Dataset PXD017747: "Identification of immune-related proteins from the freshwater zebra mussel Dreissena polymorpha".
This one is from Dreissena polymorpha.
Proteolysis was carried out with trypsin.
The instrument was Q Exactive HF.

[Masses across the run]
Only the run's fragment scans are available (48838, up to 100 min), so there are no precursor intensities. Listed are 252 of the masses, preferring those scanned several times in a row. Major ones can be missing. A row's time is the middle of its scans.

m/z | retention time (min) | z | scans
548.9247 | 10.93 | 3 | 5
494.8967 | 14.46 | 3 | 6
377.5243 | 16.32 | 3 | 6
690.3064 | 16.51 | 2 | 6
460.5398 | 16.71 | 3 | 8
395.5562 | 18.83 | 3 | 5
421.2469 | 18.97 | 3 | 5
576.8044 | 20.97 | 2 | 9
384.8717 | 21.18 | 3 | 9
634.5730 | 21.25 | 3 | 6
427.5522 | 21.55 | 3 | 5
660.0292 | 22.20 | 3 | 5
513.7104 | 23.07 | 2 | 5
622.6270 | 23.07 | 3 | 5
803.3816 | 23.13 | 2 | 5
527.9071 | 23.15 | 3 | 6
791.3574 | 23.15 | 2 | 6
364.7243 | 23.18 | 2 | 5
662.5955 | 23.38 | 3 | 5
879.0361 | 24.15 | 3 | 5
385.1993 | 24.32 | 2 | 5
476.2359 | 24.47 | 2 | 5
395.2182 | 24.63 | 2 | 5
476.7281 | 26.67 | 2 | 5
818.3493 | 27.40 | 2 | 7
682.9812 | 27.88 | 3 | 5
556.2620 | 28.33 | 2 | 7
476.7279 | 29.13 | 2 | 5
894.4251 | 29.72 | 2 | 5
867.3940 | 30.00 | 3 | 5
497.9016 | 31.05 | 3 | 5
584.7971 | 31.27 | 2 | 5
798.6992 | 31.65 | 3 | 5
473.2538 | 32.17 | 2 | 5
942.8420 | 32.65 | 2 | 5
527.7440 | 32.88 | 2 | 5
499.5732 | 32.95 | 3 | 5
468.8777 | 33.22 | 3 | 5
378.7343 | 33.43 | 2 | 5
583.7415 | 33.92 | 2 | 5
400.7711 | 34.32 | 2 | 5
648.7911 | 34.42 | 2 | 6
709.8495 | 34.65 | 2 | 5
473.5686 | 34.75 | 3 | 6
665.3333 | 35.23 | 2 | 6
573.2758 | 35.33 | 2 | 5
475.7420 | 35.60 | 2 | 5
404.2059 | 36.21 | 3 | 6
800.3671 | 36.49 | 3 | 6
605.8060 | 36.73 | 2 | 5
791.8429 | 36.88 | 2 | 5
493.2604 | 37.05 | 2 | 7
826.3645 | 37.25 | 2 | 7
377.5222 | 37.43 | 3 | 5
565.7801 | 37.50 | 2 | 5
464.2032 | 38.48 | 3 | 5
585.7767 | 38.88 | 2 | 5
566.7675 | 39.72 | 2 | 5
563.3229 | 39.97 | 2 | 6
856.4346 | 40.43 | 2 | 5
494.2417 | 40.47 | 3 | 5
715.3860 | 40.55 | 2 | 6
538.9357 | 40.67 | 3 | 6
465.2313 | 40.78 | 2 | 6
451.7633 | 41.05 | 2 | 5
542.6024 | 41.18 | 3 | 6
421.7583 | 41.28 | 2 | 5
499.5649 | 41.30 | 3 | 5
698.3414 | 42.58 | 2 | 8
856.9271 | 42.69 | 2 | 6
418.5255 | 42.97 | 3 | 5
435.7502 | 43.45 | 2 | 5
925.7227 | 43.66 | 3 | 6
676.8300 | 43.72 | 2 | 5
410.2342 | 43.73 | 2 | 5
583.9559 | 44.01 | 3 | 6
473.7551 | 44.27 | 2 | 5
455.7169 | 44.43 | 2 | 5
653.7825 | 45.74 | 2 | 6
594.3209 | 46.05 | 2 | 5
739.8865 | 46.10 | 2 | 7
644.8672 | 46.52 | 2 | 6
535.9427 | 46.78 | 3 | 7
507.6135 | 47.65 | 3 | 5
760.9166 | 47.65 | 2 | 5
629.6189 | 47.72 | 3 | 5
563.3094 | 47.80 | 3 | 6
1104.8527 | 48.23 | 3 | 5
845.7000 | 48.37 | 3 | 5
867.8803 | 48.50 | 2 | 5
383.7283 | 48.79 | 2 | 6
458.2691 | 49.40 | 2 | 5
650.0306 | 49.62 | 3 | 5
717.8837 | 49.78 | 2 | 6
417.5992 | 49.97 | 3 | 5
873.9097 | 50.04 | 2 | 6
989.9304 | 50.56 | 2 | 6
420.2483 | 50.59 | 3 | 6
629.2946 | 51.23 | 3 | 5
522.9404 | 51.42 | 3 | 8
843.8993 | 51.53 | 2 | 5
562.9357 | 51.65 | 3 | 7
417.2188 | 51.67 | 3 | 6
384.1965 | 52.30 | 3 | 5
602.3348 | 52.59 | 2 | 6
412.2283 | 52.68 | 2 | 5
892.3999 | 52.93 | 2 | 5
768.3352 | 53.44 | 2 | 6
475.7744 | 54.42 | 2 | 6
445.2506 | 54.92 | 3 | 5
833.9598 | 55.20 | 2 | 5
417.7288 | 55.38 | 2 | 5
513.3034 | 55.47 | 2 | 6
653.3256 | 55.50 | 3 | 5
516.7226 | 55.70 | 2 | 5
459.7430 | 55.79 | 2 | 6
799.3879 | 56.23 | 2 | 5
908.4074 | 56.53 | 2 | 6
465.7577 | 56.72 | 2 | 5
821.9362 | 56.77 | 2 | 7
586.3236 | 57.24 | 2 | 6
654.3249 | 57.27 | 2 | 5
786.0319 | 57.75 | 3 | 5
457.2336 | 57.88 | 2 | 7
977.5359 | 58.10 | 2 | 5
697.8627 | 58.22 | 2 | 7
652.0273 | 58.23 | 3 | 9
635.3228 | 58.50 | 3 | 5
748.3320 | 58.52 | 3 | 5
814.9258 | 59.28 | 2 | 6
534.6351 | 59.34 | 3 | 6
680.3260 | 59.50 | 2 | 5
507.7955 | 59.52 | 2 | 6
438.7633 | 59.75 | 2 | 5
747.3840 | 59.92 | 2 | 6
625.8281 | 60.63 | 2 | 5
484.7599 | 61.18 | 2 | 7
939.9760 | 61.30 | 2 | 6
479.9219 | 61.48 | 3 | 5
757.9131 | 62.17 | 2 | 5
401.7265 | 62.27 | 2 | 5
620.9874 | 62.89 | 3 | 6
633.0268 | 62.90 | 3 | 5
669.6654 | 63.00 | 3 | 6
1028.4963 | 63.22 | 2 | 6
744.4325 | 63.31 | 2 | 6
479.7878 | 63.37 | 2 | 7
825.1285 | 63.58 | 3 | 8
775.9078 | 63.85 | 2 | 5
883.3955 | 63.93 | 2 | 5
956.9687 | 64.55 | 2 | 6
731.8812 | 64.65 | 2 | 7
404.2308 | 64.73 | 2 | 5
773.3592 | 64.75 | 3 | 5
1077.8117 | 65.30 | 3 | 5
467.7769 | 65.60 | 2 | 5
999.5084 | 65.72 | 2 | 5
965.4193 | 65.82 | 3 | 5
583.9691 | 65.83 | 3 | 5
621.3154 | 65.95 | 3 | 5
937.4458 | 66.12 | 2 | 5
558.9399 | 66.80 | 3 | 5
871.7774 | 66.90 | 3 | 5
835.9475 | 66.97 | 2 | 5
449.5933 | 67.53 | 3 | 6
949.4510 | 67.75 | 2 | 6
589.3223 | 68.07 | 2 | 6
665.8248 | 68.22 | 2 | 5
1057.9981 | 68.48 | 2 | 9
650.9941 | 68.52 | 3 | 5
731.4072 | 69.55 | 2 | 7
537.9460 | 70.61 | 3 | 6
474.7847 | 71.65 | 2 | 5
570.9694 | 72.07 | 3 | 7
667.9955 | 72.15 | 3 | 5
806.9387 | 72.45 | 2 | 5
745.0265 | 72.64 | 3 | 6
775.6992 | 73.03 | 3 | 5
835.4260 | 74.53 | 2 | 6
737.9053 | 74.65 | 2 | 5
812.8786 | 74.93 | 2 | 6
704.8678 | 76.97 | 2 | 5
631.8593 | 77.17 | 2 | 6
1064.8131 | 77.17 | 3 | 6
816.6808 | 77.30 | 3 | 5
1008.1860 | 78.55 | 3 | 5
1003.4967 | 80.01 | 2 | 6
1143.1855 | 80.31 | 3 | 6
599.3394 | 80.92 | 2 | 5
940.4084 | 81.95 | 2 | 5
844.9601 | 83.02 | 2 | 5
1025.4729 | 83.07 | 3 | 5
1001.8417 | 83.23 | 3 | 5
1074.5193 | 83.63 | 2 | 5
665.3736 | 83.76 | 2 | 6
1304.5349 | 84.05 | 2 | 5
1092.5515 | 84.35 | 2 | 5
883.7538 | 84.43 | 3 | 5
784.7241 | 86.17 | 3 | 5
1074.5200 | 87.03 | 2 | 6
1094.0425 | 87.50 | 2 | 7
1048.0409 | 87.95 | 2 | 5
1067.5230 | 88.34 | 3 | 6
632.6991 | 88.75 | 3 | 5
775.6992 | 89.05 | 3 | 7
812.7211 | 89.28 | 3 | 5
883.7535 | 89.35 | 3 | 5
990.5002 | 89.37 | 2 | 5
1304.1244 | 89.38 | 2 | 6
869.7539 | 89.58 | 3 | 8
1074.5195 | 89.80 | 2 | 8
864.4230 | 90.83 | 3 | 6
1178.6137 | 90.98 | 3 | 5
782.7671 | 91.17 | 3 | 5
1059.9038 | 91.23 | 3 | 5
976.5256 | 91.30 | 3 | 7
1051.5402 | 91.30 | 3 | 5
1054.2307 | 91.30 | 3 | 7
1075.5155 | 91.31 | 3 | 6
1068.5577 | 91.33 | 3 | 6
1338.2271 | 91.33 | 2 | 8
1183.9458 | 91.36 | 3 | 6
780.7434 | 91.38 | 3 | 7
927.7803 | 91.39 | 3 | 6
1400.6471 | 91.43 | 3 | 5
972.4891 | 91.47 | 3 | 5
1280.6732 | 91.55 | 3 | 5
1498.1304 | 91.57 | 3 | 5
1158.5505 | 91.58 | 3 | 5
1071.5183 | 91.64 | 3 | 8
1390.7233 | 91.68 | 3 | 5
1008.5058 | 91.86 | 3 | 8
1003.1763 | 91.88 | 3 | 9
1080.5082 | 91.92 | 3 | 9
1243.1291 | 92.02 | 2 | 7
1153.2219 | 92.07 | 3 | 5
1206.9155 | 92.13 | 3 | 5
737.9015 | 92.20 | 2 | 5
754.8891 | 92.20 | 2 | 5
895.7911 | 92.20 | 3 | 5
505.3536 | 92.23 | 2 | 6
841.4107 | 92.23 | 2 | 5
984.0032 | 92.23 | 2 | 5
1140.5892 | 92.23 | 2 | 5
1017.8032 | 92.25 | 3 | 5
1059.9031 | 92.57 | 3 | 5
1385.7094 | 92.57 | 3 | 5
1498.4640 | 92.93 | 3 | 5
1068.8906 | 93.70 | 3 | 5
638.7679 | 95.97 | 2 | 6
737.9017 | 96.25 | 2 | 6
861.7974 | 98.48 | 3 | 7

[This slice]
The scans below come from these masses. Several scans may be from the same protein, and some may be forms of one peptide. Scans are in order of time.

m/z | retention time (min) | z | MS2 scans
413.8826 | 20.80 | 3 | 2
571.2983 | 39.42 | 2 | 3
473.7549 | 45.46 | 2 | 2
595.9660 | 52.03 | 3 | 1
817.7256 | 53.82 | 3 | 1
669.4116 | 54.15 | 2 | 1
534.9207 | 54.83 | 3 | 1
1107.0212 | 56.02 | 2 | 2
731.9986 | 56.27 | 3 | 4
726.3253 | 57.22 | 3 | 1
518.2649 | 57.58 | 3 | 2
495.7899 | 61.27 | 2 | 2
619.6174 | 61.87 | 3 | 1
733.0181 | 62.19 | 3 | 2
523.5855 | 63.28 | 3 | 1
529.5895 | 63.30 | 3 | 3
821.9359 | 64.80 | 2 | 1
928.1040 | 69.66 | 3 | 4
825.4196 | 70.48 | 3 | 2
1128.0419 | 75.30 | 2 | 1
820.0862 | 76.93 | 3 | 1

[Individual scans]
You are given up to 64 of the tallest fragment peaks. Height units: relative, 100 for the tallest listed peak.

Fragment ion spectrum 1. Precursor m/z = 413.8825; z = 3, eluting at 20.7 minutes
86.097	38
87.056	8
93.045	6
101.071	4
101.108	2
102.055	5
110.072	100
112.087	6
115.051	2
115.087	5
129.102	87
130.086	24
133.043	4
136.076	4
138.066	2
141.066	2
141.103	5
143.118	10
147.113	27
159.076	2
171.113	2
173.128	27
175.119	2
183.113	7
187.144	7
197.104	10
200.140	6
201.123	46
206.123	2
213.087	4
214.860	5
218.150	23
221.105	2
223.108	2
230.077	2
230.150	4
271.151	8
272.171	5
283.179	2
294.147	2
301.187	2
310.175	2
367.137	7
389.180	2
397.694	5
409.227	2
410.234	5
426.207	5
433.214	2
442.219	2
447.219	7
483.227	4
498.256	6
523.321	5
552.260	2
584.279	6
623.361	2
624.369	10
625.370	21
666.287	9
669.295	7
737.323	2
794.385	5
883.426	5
Fragment ions: Imm-L/I at 86.097; Imm-N at 87.056; Imm-K at 101.108; Imm-E at 102.055; Imm-H at 110.072; y(1)-H2O at 129.102; y(1)-NH3 at 130.086; internal GL-CO at 143.118; y(1) at 147.113; internal GL at 171.113; y(2)-H2O at 200.140; a(2) at 201.123; y(2) at 218.150; internal ND at 230.077; internal HND at 367.137; y(8)-H2O++ at 433.214; y(8)++ at 442.219; y(4) at 447.219; y(5) at 584.279; y(8) at 883.426
Possible sequences:
  DLKGLEHNDAK - 0.99
Protein: C3/C5 convertase (DPMN_149684, A0A9D4J5J2)

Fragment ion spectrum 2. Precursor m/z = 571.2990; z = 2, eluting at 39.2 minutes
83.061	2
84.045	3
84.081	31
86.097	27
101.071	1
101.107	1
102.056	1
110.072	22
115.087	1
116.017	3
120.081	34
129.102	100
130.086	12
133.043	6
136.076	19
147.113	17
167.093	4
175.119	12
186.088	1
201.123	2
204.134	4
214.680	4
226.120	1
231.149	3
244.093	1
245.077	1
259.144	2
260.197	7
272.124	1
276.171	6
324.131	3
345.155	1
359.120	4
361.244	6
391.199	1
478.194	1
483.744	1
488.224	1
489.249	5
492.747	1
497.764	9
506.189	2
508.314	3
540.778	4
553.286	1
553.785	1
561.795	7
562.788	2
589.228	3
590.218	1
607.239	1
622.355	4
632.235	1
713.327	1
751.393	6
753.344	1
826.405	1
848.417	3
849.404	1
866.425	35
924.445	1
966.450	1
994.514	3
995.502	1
Fragment ions: Imm-E-H2O at 84.045; Imm-K-NH3 at 84.081; Imm-L/I at 86.097; Imm-K at 101.107; Imm-E at 102.056; Imm-F at 120.081; y(1)-H2O at 129.102; y(1)-NH3 at 130.086; y(1) at 147.113; internal EN at 244.093; internal DE at 245.077; b(2)-NH3 at 259.144; y(2) at 260.197; b(2) at 276.171; internal DEN at 359.120; y(3) at 361.244; b(3) at 391.199; y(8)++ at 497.764; internal DENF at 506.189; y(4) at 508.314; precursor-NH3++ at 562.788; y(5) at 622.355; y(6) at 751.393; y(7)-H2O at 848.417; y(7)-NH3 at 849.404; y(7) at 866.425; y(8) at 994.514
Possible sequences:
  FKDENFTLK - 0.99
Protein: Peptidyl-prolyl cis-trans isomerase (DPMN_034982, A0A9D4RLG6)

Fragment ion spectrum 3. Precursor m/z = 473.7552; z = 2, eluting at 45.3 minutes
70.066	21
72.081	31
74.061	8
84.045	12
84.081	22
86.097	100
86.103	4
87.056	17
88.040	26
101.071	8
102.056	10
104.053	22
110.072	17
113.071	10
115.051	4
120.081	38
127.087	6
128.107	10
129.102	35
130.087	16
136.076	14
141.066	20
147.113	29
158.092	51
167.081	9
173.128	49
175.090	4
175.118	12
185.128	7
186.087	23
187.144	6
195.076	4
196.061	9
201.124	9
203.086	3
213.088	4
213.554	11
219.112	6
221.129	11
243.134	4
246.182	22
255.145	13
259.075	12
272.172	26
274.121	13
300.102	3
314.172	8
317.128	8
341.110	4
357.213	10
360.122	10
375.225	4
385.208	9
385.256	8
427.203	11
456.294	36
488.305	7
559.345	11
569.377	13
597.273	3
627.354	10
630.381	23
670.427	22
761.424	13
Fragment ions: Imm-V at 72.081; Imm-E-H2O at 84.045; Imm-K-NH3 at 84.081; Imm-L/I at 86.097; a(1) at 87.056; Imm-E at 102.056; Imm-M at 104.053; y(1)-H2O at 129.102; y(1)-NH3 at 130.087; y(1) at 147.113; a(2) at 158.092; b(2) at 186.087; y(2) at 246.182; internal AMA at 274.121; b(3)-NH3 at 300.102; internal ALE at 314.172; b(3) at 317.128; y(3)-H2O at 357.213; y(3) at 375.225; internal AALE at 385.208; y(4) at 488.305; y(5) at 559.345; y(6) at 630.381; y(7) at 761.424
Possible sequences:
  NAMAALEVK - 0.99
Protein: C1q domain-containing protein (DPMN_192722, A0A9D4BH43)
Probably co-isolated: EM[Oxidation]TIAIPR (2+, m/z 473.76): y(1) at 175.118; y(2) at 272.172; y(3) at 385.256; y(4) at 456.294; y(5) at 569.377; y(6) at 670.427

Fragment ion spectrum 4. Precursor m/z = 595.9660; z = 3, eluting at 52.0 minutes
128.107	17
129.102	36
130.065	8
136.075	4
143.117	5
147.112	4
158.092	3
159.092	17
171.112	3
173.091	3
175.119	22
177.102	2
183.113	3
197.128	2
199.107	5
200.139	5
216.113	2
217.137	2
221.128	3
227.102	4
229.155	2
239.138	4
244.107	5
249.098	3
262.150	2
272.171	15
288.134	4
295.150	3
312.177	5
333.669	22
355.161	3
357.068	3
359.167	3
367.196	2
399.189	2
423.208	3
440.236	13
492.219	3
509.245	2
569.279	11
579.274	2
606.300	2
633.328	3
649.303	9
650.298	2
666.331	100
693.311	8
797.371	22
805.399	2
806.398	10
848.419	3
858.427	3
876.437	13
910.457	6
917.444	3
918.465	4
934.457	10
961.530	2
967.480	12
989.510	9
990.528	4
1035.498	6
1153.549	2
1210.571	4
Fragment ions: internal GL-CO at 143.117; y(1)-NH3 at 158.092; Imm-W at 159.092; internal GL at 171.112; internal TA at 173.091; y(1) at 175.119; b(2)-NH3 at 183.113; internal PE-CO at 199.107; b(2) at 200.139; internal GW-CO at 216.113; internal PE at 227.102; internal GW at 244.107; y(2)-NH3 at 295.150; y(2) at 312.177; y(5)++ at 333.669; internal PEQ at 355.161; y(6)++ at 399.189; y(3)-NH3 at 423.208; y(3) at 440.236; internal PEQH at 492.219; y(4) at 569.279; b(7) at 633.328; y(5)-NH3 at 649.303; y(5) at 666.331; y(6) at 797.371; b(15)++ at 806.398; b(9)-H2O at 858.427; b(9) at 876.437; y(7) at 910.457; a(10) at 961.530; y(8) at 967.480; b(10) at 989.510; y(9) at 1153.549; y(10) at 1210.571
Possible sequences:
  AKGFTAGWGLMPEQHR - 0.98
Protein: C3/C5 convertase (DPMN_149684, A0A9D4J5J2)

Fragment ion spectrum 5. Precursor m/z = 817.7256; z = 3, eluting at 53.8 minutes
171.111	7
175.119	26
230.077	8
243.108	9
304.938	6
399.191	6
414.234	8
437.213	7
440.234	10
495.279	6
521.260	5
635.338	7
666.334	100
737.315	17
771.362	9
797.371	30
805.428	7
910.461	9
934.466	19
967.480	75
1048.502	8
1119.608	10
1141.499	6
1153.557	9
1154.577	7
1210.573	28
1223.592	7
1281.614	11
Against scan 4, the neutral mass is about 665.28 Da heavier. Recurring here: scan 4's y(3), y(5), y(6), y(6)++, y(7), y(8), y(9) and y(10).
Fragment ions: b(2) at 171.111; y(1) at 175.119; internal ND at 230.077; y(6)++ at 399.191; b(4) at 437.213; y(3) at 440.234; y(5) at 666.334; b(7) at 737.315; b(15)++ at 771.362; y(6) at 797.371; y(7) at 910.461; y(8) at 967.480; y(9) at 1153.557; y(10) at 1210.573; b(12)-H2O at 1223.592; y(11) at 1281.614
Possible sequences:
  GLEHNDAKGFTAGWGLMPEQHR - 0.99
Protein: C3/C5 convertase (DPMN_149684, A0A9D4J5J2)

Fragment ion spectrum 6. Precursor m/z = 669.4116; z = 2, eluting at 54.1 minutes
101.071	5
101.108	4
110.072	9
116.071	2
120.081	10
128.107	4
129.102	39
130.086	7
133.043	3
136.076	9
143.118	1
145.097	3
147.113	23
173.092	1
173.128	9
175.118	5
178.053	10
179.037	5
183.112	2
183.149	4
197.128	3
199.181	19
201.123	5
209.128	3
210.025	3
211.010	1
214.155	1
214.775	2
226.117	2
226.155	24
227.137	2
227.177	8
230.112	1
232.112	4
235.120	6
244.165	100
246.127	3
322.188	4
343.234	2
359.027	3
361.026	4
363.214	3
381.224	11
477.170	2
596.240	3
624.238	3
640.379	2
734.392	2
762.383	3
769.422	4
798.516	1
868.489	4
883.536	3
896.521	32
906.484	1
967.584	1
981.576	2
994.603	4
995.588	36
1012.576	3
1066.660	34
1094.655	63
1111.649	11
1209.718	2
Fragment ions: nothing assigned
Possible sequences: unidentified

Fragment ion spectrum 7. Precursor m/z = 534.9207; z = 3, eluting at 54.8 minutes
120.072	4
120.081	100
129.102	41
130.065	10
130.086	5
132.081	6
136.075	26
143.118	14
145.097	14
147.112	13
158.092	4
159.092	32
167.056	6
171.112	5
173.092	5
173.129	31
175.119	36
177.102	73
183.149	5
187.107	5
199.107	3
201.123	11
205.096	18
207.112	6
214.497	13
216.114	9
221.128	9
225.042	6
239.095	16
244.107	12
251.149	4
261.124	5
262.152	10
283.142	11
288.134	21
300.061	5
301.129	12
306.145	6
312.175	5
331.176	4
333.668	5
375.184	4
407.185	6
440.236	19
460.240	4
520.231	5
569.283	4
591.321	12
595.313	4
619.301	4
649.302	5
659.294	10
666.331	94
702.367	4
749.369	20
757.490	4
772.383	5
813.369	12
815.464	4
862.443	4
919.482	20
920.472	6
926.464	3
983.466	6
Relative to scan 4, the neutral mass is about 183.14 Da lighter. The peaks in common include that scan's y(1), y(2), y(3), y(4), y(5) and y(5)++.
Fragment ions: Imm-F at 120.081; internal GL-CO at 143.118; internal TA-CO at 145.097; y(1)-NH3 at 158.092; Imm-W at 159.092; internal GL at 171.112; internal TA at 173.092; y(1) at 175.119; a(2) at 177.102; b(2) at 205.096; internal GW-CO at 216.114; internal GW at 244.107; b(3)-H2O at 288.134; internal GWG at 301.129; b(3) at 306.145; y(2) at 312.175; y(5)++ at 333.668; y(6)++ at 407.185; y(3) at 440.236; y(4) at 569.283; y(11)++ at 649.302; b(7)-H2O at 659.294; y(5) at 666.331; y(6)-CH4SO at 749.369; b(8)-H2O at 772.383; y(6) at 813.369; y(7) at 926.464; y(8) at 983.466
Possible sequences:
  GFTAGWGLM[Oxidation]PEQHR - 0.99
Protein: C3/C5 convertase (DPMN_149684, A0A9D4J5J2)

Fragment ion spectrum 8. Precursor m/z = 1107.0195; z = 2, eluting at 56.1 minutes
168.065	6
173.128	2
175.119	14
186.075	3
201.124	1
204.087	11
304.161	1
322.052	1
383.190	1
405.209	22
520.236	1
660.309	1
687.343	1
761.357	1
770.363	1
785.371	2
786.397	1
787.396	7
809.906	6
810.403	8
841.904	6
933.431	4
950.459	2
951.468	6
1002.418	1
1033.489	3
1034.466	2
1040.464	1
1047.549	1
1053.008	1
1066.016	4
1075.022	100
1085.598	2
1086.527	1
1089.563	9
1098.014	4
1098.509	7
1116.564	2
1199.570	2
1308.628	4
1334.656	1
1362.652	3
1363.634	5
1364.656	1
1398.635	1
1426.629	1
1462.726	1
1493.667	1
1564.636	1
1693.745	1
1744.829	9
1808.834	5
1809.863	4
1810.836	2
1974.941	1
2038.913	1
Fragment ions: a(2) at 173.128; y(1) at 175.119; b(2) at 201.124; y(2) at 304.161; internal PGLD at 383.190; y(3) at 405.209; y(4) at 520.236; b(6) at 687.343; y(7)-NH3 at 770.363; y(7) at 787.396; y(14)-CH4SO++ at 809.906; y(14)-CH4SO++ iso1 at 810.403; y(14)++ at 841.904; y(8)-NH3 at 933.431; y(8) at 950.459; y(9)-CH4SO at 1033.489; precursor-CH4SO++ at 1075.022; precursor-H2O++ at 1098.014; precursor-NH3++ at 1098.509; b(12)-CH4SO at 1362.652; y(12)-CH4SO at 1363.634; b(16)-CH4SO at 1744.829; b(16) at 1808.834; b(18) at 2038.913
Possible sequences:
  SIQSDRVC[Carbamidomethyl]GLM[Oxidation]YPGLDTER - 0.99
Protein: C3/C5 convertase (DPMN_149684, A0A9D4J5J2)

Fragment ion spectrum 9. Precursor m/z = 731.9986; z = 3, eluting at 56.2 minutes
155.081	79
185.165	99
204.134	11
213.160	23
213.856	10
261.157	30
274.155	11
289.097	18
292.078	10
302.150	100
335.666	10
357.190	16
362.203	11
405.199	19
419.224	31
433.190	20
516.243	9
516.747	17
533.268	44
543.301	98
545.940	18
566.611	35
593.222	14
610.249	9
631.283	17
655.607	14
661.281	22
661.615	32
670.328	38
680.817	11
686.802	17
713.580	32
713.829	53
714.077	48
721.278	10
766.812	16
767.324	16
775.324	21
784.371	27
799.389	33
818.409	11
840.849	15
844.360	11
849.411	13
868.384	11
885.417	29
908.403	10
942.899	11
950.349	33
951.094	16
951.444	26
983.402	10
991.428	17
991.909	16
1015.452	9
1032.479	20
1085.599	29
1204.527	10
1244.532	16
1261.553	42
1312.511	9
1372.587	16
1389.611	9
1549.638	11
Fragment ions: internal PG at 155.081; a(2) at 185.165; y(2) at 204.134; b(2) at 213.160; y(3) at 261.157; internal C[Carbamidomethyl]Q at 289.097; internal MC[Carbamidomethyl] at 292.078; internal PGF at 302.150; y(7)++ at 335.666; y(4) at 362.203; y(5) at 419.224; internal PGFM at 433.190; y(6)-NH3 at 516.243; y(10)++ at 516.747; y(6) at 533.268; internal PGFMC[Carbamidomethyl] at 593.222; y(13)++ at 631.283; y(19)+++ at 661.281; y(19)+++ iso1 at 661.615; y(7) at 670.328; y(14)-NH3++ at 686.802; internal PGFMC[Carbamidomethyl]Q at 721.278; y(15)-NH3++ at 766.812; y(15)++ at 775.324; y(8) at 784.371; y(16)++ at 840.849; y(9)-NH3 at 868.384; y(9) at 885.417; y(18)++ at 942.899; y(19)++ at 991.428; y(10)-NH3 at 1015.452; y(10) at 1032.479; y(12) at 1204.527; y(13)-NH3 at 1244.532; y(13) at 1261.553; y(14)-NH3 at 1372.587; y(14) at 1389.611; y(15) at 1549.638
Possible sequences:
  VIPGFMC[Carbamidomethyl]QGGDFTNHNGTGGK - 0.99
Protein: Peptidyl-prolyl cis-trans isomerase (DPMN_034982, A0A9D4RLG6)

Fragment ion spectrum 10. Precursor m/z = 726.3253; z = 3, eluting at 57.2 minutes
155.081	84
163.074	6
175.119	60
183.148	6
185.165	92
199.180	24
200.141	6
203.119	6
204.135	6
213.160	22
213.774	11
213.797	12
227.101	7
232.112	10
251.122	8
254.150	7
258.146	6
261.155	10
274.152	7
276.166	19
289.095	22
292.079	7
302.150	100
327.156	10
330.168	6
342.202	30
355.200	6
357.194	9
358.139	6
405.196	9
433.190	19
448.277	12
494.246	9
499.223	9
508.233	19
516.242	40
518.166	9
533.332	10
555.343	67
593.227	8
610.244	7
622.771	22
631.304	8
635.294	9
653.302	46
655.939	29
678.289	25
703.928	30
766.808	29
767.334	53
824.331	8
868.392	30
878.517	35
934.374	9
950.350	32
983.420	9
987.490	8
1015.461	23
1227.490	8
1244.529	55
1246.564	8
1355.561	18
Against scan 9, this peptide measures about 17.02 Da lighter. The peaks in common include that scan's b(2), y(2) and y(3). Shifted by that mass, divided by the ion's charge: that scan's y(6) to 516.242, y(7) to 653.302, y(7)++ to 327.156, y(8) to 767.334, y(9) to 868.392.
Fragment ions: internal PG at 155.081; a(2) at 185.165; y(2) at 204.135; b(2) at 213.160; y(3) at 261.155; internal C[Carbamidomethyl]Q at 289.095; internal MC[Carbamidomethyl] at 292.079; internal PGF at 302.150; y(7)++ at 327.156; internal QGGD at 358.139; internal PGFM at 433.190; y(6)-NH3 at 499.223; y(10)++ at 508.233; y(6) at 516.242; y(13)++ at 622.771; y(7)-H2O at 635.294; y(7) at 653.302; y(14)-NH3++ at 678.289; y(15)++ at 766.808; y(8) at 767.334; y(9) at 868.392; y(18)++ at 934.374; y(10) at 1015.461; y(13)-NH3 at 1227.490; y(13) at 1244.529; y(14)-NH3 at 1355.561
Possible sequences:
  VIPGFMC[Carbamidomethyl]QGGDFTNHN[Ammonia-loss]GTGGK - 0.70
  something unlisted - 0.30
Protein: Peptidyl-prolyl cis-trans isomerase (DPMN_034982, A0A9D4RLG6), if the peptide is right

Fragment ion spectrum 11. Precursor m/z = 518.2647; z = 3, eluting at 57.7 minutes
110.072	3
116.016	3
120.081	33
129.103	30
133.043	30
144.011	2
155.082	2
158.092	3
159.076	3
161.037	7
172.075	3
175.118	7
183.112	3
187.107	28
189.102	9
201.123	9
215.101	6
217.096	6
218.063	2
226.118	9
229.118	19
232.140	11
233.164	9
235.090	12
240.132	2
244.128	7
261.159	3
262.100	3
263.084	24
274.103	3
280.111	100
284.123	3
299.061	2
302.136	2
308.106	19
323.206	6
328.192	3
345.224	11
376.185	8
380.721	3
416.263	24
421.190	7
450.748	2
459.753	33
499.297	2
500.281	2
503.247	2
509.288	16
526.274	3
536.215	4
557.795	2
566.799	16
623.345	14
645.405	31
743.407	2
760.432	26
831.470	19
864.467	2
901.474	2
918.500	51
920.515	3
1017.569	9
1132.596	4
Fragment ions: Imm-F at 120.081; a(1) at 133.043; y(1)-NH3 at 158.092; internal SA at 159.076; y(1) at 175.118; internal VS at 187.107; internal LD-CO at 201.123; internal DV at 215.101; internal LD at 229.118; y(2) at 232.140; internal FL-CO at 233.164; internal DK at 244.128; internal FL at 261.159; internal SAD at 274.103; a(2) at 280.111; internal DVS-H2O at 284.123; internal DVS at 302.136; b(2) at 308.106; y(6)++ at 323.206; y(3) at 345.224; internal FLD at 376.185; y(7)++ at 380.721; y(4) at 416.263; b(3) at 421.190; y(9)-H2O++ at 450.748; y(9)++ at 459.753; y(5)-H2O at 499.297; y(5)-NH3 at 500.281; y(10)++ at 509.288; b(4) at 536.215; y(11)-H2O++ at 557.795; y(11)++ at 566.799; y(12)++ at 623.345; y(6) at 645.405; y(7)-NH3 at 743.407; y(7) at 760.432; y(8) at 831.470; y(9)-NH3 at 901.474; y(9) at 918.500; y(10) at 1017.569; y(11) at 1132.596
Possible sequences:
  C[Carbamidomethyl]FLDVSADKTALGR - 0.99
Protein: Peptidyl-prolyl cis-trans isomerase (DPMN_034982, A0A9D4RLG6)

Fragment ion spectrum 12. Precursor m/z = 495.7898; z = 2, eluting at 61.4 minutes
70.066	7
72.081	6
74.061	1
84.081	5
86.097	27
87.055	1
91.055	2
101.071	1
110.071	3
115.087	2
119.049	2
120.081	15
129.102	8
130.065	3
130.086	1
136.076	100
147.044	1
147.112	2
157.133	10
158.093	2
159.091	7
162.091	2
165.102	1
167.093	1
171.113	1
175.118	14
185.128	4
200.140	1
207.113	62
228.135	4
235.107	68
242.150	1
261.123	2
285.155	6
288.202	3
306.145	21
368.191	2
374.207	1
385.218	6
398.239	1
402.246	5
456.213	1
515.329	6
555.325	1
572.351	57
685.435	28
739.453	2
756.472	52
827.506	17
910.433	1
Fragment ions: Imm-L/I at 86.097; Imm-N at 87.055; Imm-Y at 136.076; internal AL-CO at 157.133; y(1)-NH3 at 158.093; internal LG at 171.113; y(1) at 175.118; internal AL at 185.128; internal IN-CO at 200.140; a(2) at 207.113; internal IN at 228.135; b(2) at 235.107; internal ALG at 242.150; internal GIN at 285.155; y(2) at 288.202; b(3) at 306.145; y(3)-NH3 at 385.218; internal LGIN at 398.239; y(3) at 402.246; y(4) at 515.329; y(5)-NH3 at 555.325; y(5) at 572.351; y(6) at 685.435; y(7) at 756.472; y(8) at 827.506
Possible sequences:
  YAALGINLR - 0.99
Protein: C3/C5 convertase (DPMN_149684, A0A9D4J5J2)

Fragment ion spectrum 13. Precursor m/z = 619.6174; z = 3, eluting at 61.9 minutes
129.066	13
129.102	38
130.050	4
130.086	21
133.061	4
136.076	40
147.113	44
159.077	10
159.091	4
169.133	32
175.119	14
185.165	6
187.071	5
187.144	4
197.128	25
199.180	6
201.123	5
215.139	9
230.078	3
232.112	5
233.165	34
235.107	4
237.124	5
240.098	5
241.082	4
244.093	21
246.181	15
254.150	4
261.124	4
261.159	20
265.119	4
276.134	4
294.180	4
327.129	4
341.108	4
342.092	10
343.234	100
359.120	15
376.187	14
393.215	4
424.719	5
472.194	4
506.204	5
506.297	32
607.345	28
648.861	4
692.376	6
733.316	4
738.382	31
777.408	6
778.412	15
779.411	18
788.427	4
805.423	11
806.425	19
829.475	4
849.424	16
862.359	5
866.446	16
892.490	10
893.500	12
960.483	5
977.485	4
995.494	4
Fragment ions: y(1)-H2O at 129.102; y(1)-NH3 at 130.086; Imm-Y at 136.076; y(1) at 147.113; internal PV-CO at 169.133; internal PV at 197.128; internal DN at 230.078; a(2) at 233.165; internal TY-CO at 237.124; internal DQ at 244.093; y(2) at 246.181; internal YP at 261.124; b(2) at 261.159; internal TY at 265.119; y(3) at 343.234; internal DQD at 359.120; b(3) at 376.187; y(7)-H2O++ at 424.719; y(4) at 506.297; y(5) at 607.345; b(6) at 733.316; y(6) at 738.382; y(7)-NH3 at 849.424; b(7) at 862.359; y(7) at 866.446; y(8)-H2O at 977.485; y(8) at 995.494
Possible sequences:
  LFDQDNEEQMTYPVK - 0.99
Protein: C3/C5 convertase (DPMN_149684, A0A9D4J5J2)

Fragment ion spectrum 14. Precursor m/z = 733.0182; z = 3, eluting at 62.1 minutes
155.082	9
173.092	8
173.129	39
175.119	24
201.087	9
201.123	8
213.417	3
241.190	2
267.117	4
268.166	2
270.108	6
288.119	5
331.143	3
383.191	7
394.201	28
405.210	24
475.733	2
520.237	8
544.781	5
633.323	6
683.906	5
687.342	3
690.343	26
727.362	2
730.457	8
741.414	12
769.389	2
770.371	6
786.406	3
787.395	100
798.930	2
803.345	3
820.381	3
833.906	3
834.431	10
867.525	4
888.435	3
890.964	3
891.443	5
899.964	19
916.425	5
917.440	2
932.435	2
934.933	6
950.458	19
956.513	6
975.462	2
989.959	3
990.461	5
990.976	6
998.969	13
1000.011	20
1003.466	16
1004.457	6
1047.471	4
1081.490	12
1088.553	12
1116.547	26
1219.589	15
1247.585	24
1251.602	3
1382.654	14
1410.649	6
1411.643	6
Compared with scan 8, this peptide measures about 15.99 Da lighter. The peaks in common include scan 8's b(2), b(6), y(1), y(3), y(4), y(7) and y(8). Shifted by that mass, divided by the ion's charge: scan 8's y(14)++ to 833.906.
Fragment ions: internal PG at 155.082; a(2) at 173.129; y(1) at 175.119; b(2) at 201.123; internal PGL at 268.166; internal C[Carbamidomethyl]GL at 331.143; internal PGLD at 383.191; y(7)++ at 394.201; y(3) at 405.210; y(8)++ at 475.733; y(4) at 520.237; y(5) at 633.323; b(6) at 687.342; y(6) at 690.343; b(7)-NH3 at 769.389; y(7)-NH3 at 770.371; b(7) at 786.406; y(7) at 787.395; y(14)++ at 833.906; y(16)++ at 934.933; y(8) at 950.458; a(9) at 975.462; y(17)-H2O++ at 989.959; y(17)-NH3++ at 990.461; y(17)++ at 998.969; b(9) at 1003.466; y(9) at 1081.490; a(10) at 1088.553; b(10) at 1116.547; a(11) at 1219.589; b(11) at 1247.585; y(11) at 1251.602; a(12) at 1382.654; b(12) at 1410.649; y(12) at 1411.643
Possible sequences:
  SIQSDRVC[Carbamidomethyl]GLMYPGLDTER - 0.99
Protein: C3/C5 convertase (DPMN_149684, A0A9D4J5J2)

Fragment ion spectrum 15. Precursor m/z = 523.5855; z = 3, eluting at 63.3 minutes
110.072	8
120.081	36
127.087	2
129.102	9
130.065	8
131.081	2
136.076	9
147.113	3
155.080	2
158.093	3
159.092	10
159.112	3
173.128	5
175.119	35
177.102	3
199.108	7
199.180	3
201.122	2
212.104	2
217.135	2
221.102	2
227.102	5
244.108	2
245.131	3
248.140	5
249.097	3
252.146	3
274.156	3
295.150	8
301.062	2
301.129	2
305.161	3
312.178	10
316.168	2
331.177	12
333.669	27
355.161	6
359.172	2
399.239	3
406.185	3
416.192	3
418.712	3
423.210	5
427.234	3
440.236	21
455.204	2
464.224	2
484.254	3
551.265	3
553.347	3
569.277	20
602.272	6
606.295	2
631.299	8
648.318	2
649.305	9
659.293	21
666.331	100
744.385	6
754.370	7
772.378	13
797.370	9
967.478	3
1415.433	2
Relative to scan 7, this peptide measures about 34.01 Da lighter. Shared peaks include scan 7's y(1), y(2), y(3), y(4), y(5) and y(5)++.
Fragment ions: Imm-H at 110.072; Imm-F at 120.081; internal T[Dehydrated]A-CO at 127.087; internal T[Dehydrated]A at 155.080; y(1)-NH3 at 158.093; Imm-W at 159.092; y(1) at 175.119; a(2) at 177.102; internal PE-CO at 199.108; internal T[Dehydrated]AG at 212.104; internal LM-CO at 217.135; internal PE at 227.102; internal GW at 244.108; internal LM at 245.131; y(2)-NH3 at 295.150; internal GWG at 301.129; y(2) at 312.178; a(4) at 331.177; y(5)++ at 333.669; internal PEQ at 355.161; b(4) at 359.172; b(5) at 416.192; y(3)-NH3 at 423.210; y(3) at 440.236; y(4)-H2O at 551.265; y(4) at 569.277; b(6) at 602.272; a(7) at 631.299; y(5)-H2O at 648.318; y(5)-NH3 at 649.305; b(7) at 659.293; y(5) at 666.331; a(8) at 744.385; b(8)-H2O at 754.370; b(8) at 772.378; y(6) at 797.370; y(8) at 967.478
Possible sequences:
  GFT[Dehydrated]AGWGLMPEQHR - 0.80
  something unlisted - 0.20
Protein: C3/C5 convertase (DPMN_149684, A0A9D4J5J2), if the peptide is right

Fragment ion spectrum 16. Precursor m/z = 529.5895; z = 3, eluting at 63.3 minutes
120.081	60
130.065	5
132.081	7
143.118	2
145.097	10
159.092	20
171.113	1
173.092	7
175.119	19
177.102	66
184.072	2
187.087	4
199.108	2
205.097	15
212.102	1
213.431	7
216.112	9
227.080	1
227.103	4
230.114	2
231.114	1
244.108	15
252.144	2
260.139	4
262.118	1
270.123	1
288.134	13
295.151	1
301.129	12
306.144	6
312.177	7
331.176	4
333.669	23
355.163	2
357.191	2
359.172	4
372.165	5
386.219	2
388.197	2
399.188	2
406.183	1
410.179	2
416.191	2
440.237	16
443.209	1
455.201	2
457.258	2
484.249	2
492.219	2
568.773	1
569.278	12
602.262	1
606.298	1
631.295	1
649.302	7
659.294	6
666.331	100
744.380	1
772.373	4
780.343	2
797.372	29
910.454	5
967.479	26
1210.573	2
Compared with scan 7, the neutral mass is about 15.99 Da lighter. The peaks in common include scan 7's b(2), b(3), y(1), y(2), y(3), y(4), y(5) and y(5)++. Moved by the same mass, divided by the ion's charge: that scan's y(6) to 797.372, y(6)++ to 399.188, y(7) to 910.454, y(8) to 967.479.
Fragment ions: Imm-F at 120.081; internal GL-CO at 143.118; internal TA-CO at 145.097; Imm-W at 159.092; internal GL at 171.113; internal TA at 173.092; y(1) at 175.119; a(2) at 177.102; b(2)-H2O at 187.087; internal PE-CO at 199.108; b(2) at 205.097; internal TAG-H2O at 212.102; internal GW-CO at 216.112; internal PE at 227.103; internal TAG at 230.114; internal GW at 244.108; b(3)-H2O at 288.134; y(2)-NH3 at 295.151; internal GWG at 301.129; b(3) at 306.144; y(2) at 312.177; y(5)++ at 333.669; internal PEQ at 355.163; internal WGL at 357.191; b(4)-H2O at 359.172; internal AGWG at 372.165; y(6)++ at 399.188; b(5)-H2O at 416.191; y(3) at 440.237; internal PEQH at 492.219; y(9)-NH3++ at 568.773; y(4) at 569.278; y(5)-NH3 at 649.302; b(7)-H2O at 659.294; y(5) at 666.331; b(8)-H2O at 772.373; y(6)-NH3 at 780.343; y(6) at 797.372; y(7) at 910.454; y(8) at 967.479; y(10) at 1210.573
Possible sequences:
  GFTAGWGLMPEQHR - 0.99
Protein: C3/C5 convertase (DPMN_149684, A0A9D4J5J2)

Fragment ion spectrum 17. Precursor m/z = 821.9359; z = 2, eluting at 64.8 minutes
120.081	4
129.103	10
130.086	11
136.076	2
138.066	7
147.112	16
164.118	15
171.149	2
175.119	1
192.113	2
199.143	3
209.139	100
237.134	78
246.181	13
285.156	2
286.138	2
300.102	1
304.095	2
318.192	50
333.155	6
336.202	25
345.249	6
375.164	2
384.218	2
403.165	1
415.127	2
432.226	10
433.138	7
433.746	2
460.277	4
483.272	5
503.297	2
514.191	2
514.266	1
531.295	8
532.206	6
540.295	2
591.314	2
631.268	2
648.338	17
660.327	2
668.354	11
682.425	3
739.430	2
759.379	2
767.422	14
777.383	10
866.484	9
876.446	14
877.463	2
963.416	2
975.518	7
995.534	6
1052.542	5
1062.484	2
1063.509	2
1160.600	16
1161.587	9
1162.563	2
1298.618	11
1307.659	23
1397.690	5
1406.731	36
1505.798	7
Fragment ions: Imm-F at 120.081; y(1)-H2O at 129.103; y(1)-NH3 at 130.086; y(1) at 147.112; internal VV-CO at 171.149; internal VV at 199.143; a(2) at 209.139; b(2) at 237.134; y(2) at 246.181; internal GQV at 285.156; internal VEG at 286.138; internal GMD at 304.095; b(3)-H2O at 318.192; internal FGQ at 333.155; b(3) at 336.202; y(3) at 345.249; b(7)++ at 384.218; internal GMDV at 403.165; internal VFGQ at 432.226; internal EGMD at 433.138; b(8)++ at 433.746; y(4) at 460.277; b(4) at 483.272; b(5) at 540.295; y(5) at 591.314; y(6) at 648.338; b(6) at 668.354; y(7)-H2O at 759.379; b(7) at 767.422; y(7) at 777.383; b(8) at 866.484; y(8) at 876.446; y(9) at 975.518; b(9) at 995.534; b(10) at 1052.542; y(11) at 1160.600; b(12) at 1298.618; y(12) at 1307.659; b(13) at 1397.690; y(13) at 1406.731; y(14) at 1505.798
Possible sequences:
  HVVFGQVVEGMDVVK - 0.99
Protein: Peptidyl-prolyl cis-trans isomerase (DPMN_034982, A0A9D4RLG6)

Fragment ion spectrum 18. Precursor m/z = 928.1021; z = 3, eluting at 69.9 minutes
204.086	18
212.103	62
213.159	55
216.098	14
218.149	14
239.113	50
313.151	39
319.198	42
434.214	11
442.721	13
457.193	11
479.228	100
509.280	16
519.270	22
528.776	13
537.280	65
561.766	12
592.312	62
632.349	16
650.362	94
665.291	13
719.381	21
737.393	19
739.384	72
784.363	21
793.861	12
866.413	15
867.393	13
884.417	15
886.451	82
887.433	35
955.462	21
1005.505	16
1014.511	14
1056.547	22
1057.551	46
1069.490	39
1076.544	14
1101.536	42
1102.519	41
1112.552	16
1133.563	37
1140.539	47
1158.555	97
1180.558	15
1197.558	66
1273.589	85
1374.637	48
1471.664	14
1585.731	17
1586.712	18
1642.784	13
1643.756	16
Fragment ions: internal PN at 212.103; internal NT at 216.098; y(2) at 218.149; b(2) at 239.113; internal PNT at 313.151; y(3) at 319.198; b(9)++ at 442.721; y(4) at 479.228; a(6) at 509.280; b(6)-H2O at 519.270; b(6) at 537.280; b(12)-H2O++ at 561.766; y(5) at 592.312; b(7)-H2O at 632.349; b(7) at 650.362; b(8)-H2O at 719.381; b(8) at 737.393; y(6) at 739.384; y(14)-H2O++ at 784.363; b(9)-H2O at 866.413; b(9) at 884.417; y(7) at 886.451; b(10) at 955.462; b(11)-CH4SO at 1005.505; y(8) at 1014.511; b(11) at 1069.490; b(12)-CH4SO at 1076.544; y(9) at 1101.536; a(12) at 1112.552; b(13)-CH4SO at 1133.563; b(12) at 1140.539; y(10) at 1158.555; b(13)-NH3 at 1180.558; b(13) at 1197.558; y(11) at 1273.589; y(12) at 1374.637; y(13)-NH3 at 1471.664; y(14) at 1585.731
Possible sequences:
  HTGAGILSM[Oxidation]ANAGPNTN[Deamidated]GSQFFLC[Carbamidomethyl]TAK - 0.98
Protein: Peptidyl-prolyl cis-trans isomerase (DPMN_034982, A0A9D4RLG6)

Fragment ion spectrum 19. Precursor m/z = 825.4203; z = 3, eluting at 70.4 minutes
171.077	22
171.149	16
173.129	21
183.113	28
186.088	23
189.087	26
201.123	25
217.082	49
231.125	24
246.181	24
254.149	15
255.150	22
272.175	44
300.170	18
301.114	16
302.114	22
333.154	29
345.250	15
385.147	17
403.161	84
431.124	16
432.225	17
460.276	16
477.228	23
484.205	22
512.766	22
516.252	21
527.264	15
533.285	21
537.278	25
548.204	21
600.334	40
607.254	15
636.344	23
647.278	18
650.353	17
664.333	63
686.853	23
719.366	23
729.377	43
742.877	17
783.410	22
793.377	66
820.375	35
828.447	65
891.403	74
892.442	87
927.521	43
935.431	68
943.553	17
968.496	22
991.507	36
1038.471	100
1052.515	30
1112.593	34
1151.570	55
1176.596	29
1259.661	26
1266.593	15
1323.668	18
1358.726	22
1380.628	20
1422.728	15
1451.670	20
Against scan 17, the neutral mass is about 831.38 Da heavier. The peaks in common include that scan's y(2), y(3) and y(4).
Fragment ions: y(3)++ at 173.129; a(2) at 189.087; b(2) at 217.082; y(2) at 246.181; internal FGQ at 333.154; y(3) at 345.250; b(3)-H2O at 385.147; b(3) at 403.161; internal VFGQ at 432.225; y(4) at 460.276; b(8)++ at 477.228; y(6)-CH4SO at 600.334; y(6) at 664.333; y(7)-CH4SO at 729.377; y(7) at 793.377; y(8)-CH4SO at 828.447; y(8) at 892.442; b(8)-H2O at 935.431; y(9) at 991.507; b(9) at 1052.515; y(11)-CH4SO at 1112.593; y(11) at 1176.596; y(12)-CH4SO at 1259.661; y(12) at 1323.668; y(13)-CH4SO at 1358.726; y(13) at 1422.728
Possible sequences:
  TDWLDGKHVVFGQVVEGM[Oxidation]DVVK - 0.99
Protein: Peptidyl-prolyl cis-trans isomerase (DPMN_034982, A0A9D4RLG6)

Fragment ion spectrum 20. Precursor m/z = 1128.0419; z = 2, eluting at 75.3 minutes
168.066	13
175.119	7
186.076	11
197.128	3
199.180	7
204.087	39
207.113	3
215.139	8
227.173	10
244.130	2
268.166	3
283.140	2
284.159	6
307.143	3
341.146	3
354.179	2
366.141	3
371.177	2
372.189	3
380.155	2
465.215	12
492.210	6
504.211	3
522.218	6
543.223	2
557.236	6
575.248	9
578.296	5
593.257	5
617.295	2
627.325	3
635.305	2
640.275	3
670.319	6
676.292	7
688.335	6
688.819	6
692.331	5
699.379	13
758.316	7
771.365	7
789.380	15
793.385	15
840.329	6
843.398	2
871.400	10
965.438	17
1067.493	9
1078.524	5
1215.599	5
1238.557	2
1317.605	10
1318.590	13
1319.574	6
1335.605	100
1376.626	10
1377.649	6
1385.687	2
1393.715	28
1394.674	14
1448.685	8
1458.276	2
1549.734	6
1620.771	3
Fragment ions: b(2)-H2O at 197.128; b(2) at 215.139; b(3)-H2O at 284.159; y(2) at 307.143; internal IPC[Carbamidomethyl] at 371.177; y(4) at 465.215; internal PC[Carbamidomethyl]IGD at 543.223; y(5) at 578.296; b(6)-H2O at 617.295; b(6) at 635.305; b(7)-H2O at 688.335; y(6) at 692.331; b(8)-H2O at 789.380; y(7) at 793.385; y(9) at 965.438; y(10) at 1078.524; y(11) at 1238.557; y(12)-H2O at 1317.605; y(12)-NH3 at 1318.590; y(12) at 1335.605; y(13) at 1448.685; y(14) at 1549.734; y(15) at 1620.771
Possible sequences:
  ITSFGEATIPC[Carbamidomethyl]IGDTNIGTC[Carbamidomethyl]K - 0.99
Protein: MD-2-related lipid-recognition domain-containing protein (DPMN_073217, A0A9D4BYM7)

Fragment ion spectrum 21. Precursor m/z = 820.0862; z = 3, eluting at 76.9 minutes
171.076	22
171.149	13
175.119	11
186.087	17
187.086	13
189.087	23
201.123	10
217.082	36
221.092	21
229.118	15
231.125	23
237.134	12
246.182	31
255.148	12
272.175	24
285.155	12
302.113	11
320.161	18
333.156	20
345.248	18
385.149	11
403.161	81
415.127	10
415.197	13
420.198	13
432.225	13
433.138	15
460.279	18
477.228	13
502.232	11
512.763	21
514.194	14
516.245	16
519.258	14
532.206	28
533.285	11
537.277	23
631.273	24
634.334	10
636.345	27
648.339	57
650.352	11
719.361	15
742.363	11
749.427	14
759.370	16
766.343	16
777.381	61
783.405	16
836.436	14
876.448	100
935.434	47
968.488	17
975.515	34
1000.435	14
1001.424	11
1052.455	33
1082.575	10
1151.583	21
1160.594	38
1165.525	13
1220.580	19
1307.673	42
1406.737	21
Compared with scan 19, this peptide measures about 16.00 Da lighter. Shared peaks include that scan's b(2), b(3), b(8)++, y(2), y(3) and y(4). Shifted by that mass: that scan's y(6) to 648.339, y(7) to 777.381, y(8) to 876.448, y(9) to 975.515, y(11) to 1160.594.
Fragment ions: internal GQ at 186.087; a(2) at 189.087; internal LD-CO at 201.123; b(2) at 217.082; internal LD at 229.118; internal HV at 237.134; y(2) at 246.182; internal GQV at 285.155; internal DW at 302.113; internal FGQ at 333.156; y(3) at 345.248; b(3)-H2O at 385.149; b(3) at 403.161; internal DWL at 415.197; internal VFGQ at 432.225; internal EGMD at 433.138; y(4) at 460.279; b(8)++ at 477.228; b(4) at 516.245; b(5) at 631.273; y(6) at 648.339; b(13)++ at 742.363; y(7)-H2O at 759.370; y(7) at 777.381; y(8) at 876.448; b(8)-H2O at 935.434; y(9) at 975.515; b(10) at 1151.583; y(11) at 1160.594; y(12) at 1307.673; y(13) at 1406.737
Possible sequences:
  TDWLDGKHVVFGQVVEGMDVVK - 0.99
Protein: Peptidyl-prolyl cis-trans isomerase (DPMN_034982, A0A9D4RLG6)

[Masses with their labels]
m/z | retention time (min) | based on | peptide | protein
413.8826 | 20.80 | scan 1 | DLKGLEHNDAK | C3/C5 convertase (A0A9D4J5J2)
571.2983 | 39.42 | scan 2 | FKDENFTLK | Peptidyl-prolyl cis-trans isomerase (A0A9D4RLG6)
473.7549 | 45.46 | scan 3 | NAMAALEVK | C1q domain-containing protein (A0A9D4BH43)
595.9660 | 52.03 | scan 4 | AKGFTAGWGLMPEQHR | C3/C5 convertase (A0A9D4J5J2)
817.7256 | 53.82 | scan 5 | GLEHNDAKGFTAGWGLMPEQHR | C3/C5 convertase (A0A9D4J5J2)
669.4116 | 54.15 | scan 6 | no label | -
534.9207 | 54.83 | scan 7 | GFTAGWGLM[Oxidation]PEQHR | C3/C5 convertase (A0A9D4J5J2)
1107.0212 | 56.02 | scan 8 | SIQSDRVC[Carbamidomethyl]GLM[Oxidation]YPGLDTER | C3/C5 convertase (A0A9D4J5J2)
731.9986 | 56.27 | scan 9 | VIPGFMC[Carbamidomethyl]QGGDFTNHNGTGGK | Peptidyl-prolyl cis-trans isomerase (A0A9D4RLG6)
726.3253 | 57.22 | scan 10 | VIPGFMC[Carbamidomethyl]QGGDFTNHN[Ammonia-loss]GTGGK (uncertain) | Peptidyl-prolyl cis-trans isomerase (A0A9D4RLG6), if the peptide is right
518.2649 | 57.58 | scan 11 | C[Carbamidomethyl]FLDVSADKTALGR | Peptidyl-prolyl cis-trans isomerase (A0A9D4RLG6)
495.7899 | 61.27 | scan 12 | YAALGINLR | C3/C5 convertase (A0A9D4J5J2)
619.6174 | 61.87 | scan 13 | LFDQDNEEQMTYPVK | C3/C5 convertase (A0A9D4J5J2)
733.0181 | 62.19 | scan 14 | SIQSDRVC[Carbamidomethyl]GLMYPGLDTER | C3/C5 convertase (A0A9D4J5J2)
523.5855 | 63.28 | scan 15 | GFT[Dehydrated]AGWGLMPEQHR (uncertain) | C3/C5 convertase (A0A9D4J5J2), if the peptide is right
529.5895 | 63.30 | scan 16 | GFTAGWGLMPEQHR | C3/C5 convertase (A0A9D4J5J2)
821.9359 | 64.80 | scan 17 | HVVFGQVVEGMDVVK | Peptidyl-prolyl cis-trans isomerase (A0A9D4RLG6)
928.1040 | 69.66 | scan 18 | HTGAGILSM[Oxidation]ANAGPNTN[Deamidated]GSQFFLC[Carbamidomethyl]TAK | Peptidyl-prolyl cis-trans isomerase (A0A9D4RLG6)
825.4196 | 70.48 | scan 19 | TDWLDGKHVVFGQVVEGM[Oxidation]DVVK | Peptidyl-prolyl cis-trans isomerase (A0A9D4RLG6)
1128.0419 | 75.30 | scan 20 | ITSFGEATIPC[Carbamidomethyl]IGDTNIGTC[Carbamidomethyl]K | MD-2-related lipid-recognition domain-containing protein (A0A9D4BYM7)
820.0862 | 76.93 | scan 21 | TDWLDGKHVVFGQVVEGMDVVK | Peptidyl-prolyl cis-trans isomerase (A0A9D4RLG6)

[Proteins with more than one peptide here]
- Scans 1, 4, 5, 7, 8, 12, 13, 14 and 16: 7 peptides of C3/C5 convertase (DPMN_149684, A0A9D4J5J2). These scans cover residues 466-480, 540-564, 577-595 and 627-635 of its 741 residues. Scan 15 may belong here too.
- Scans 2, 9, 11, 17, 18, 19 and 21: 6 peptides of Peptidyl-prolyl cis-trans isomerase (DPMN_034982, A0A9D4RLG6). These scans cover residues 6-19, 56-76 and 83-140 of its 164 residues. Scan 10 may belong here too.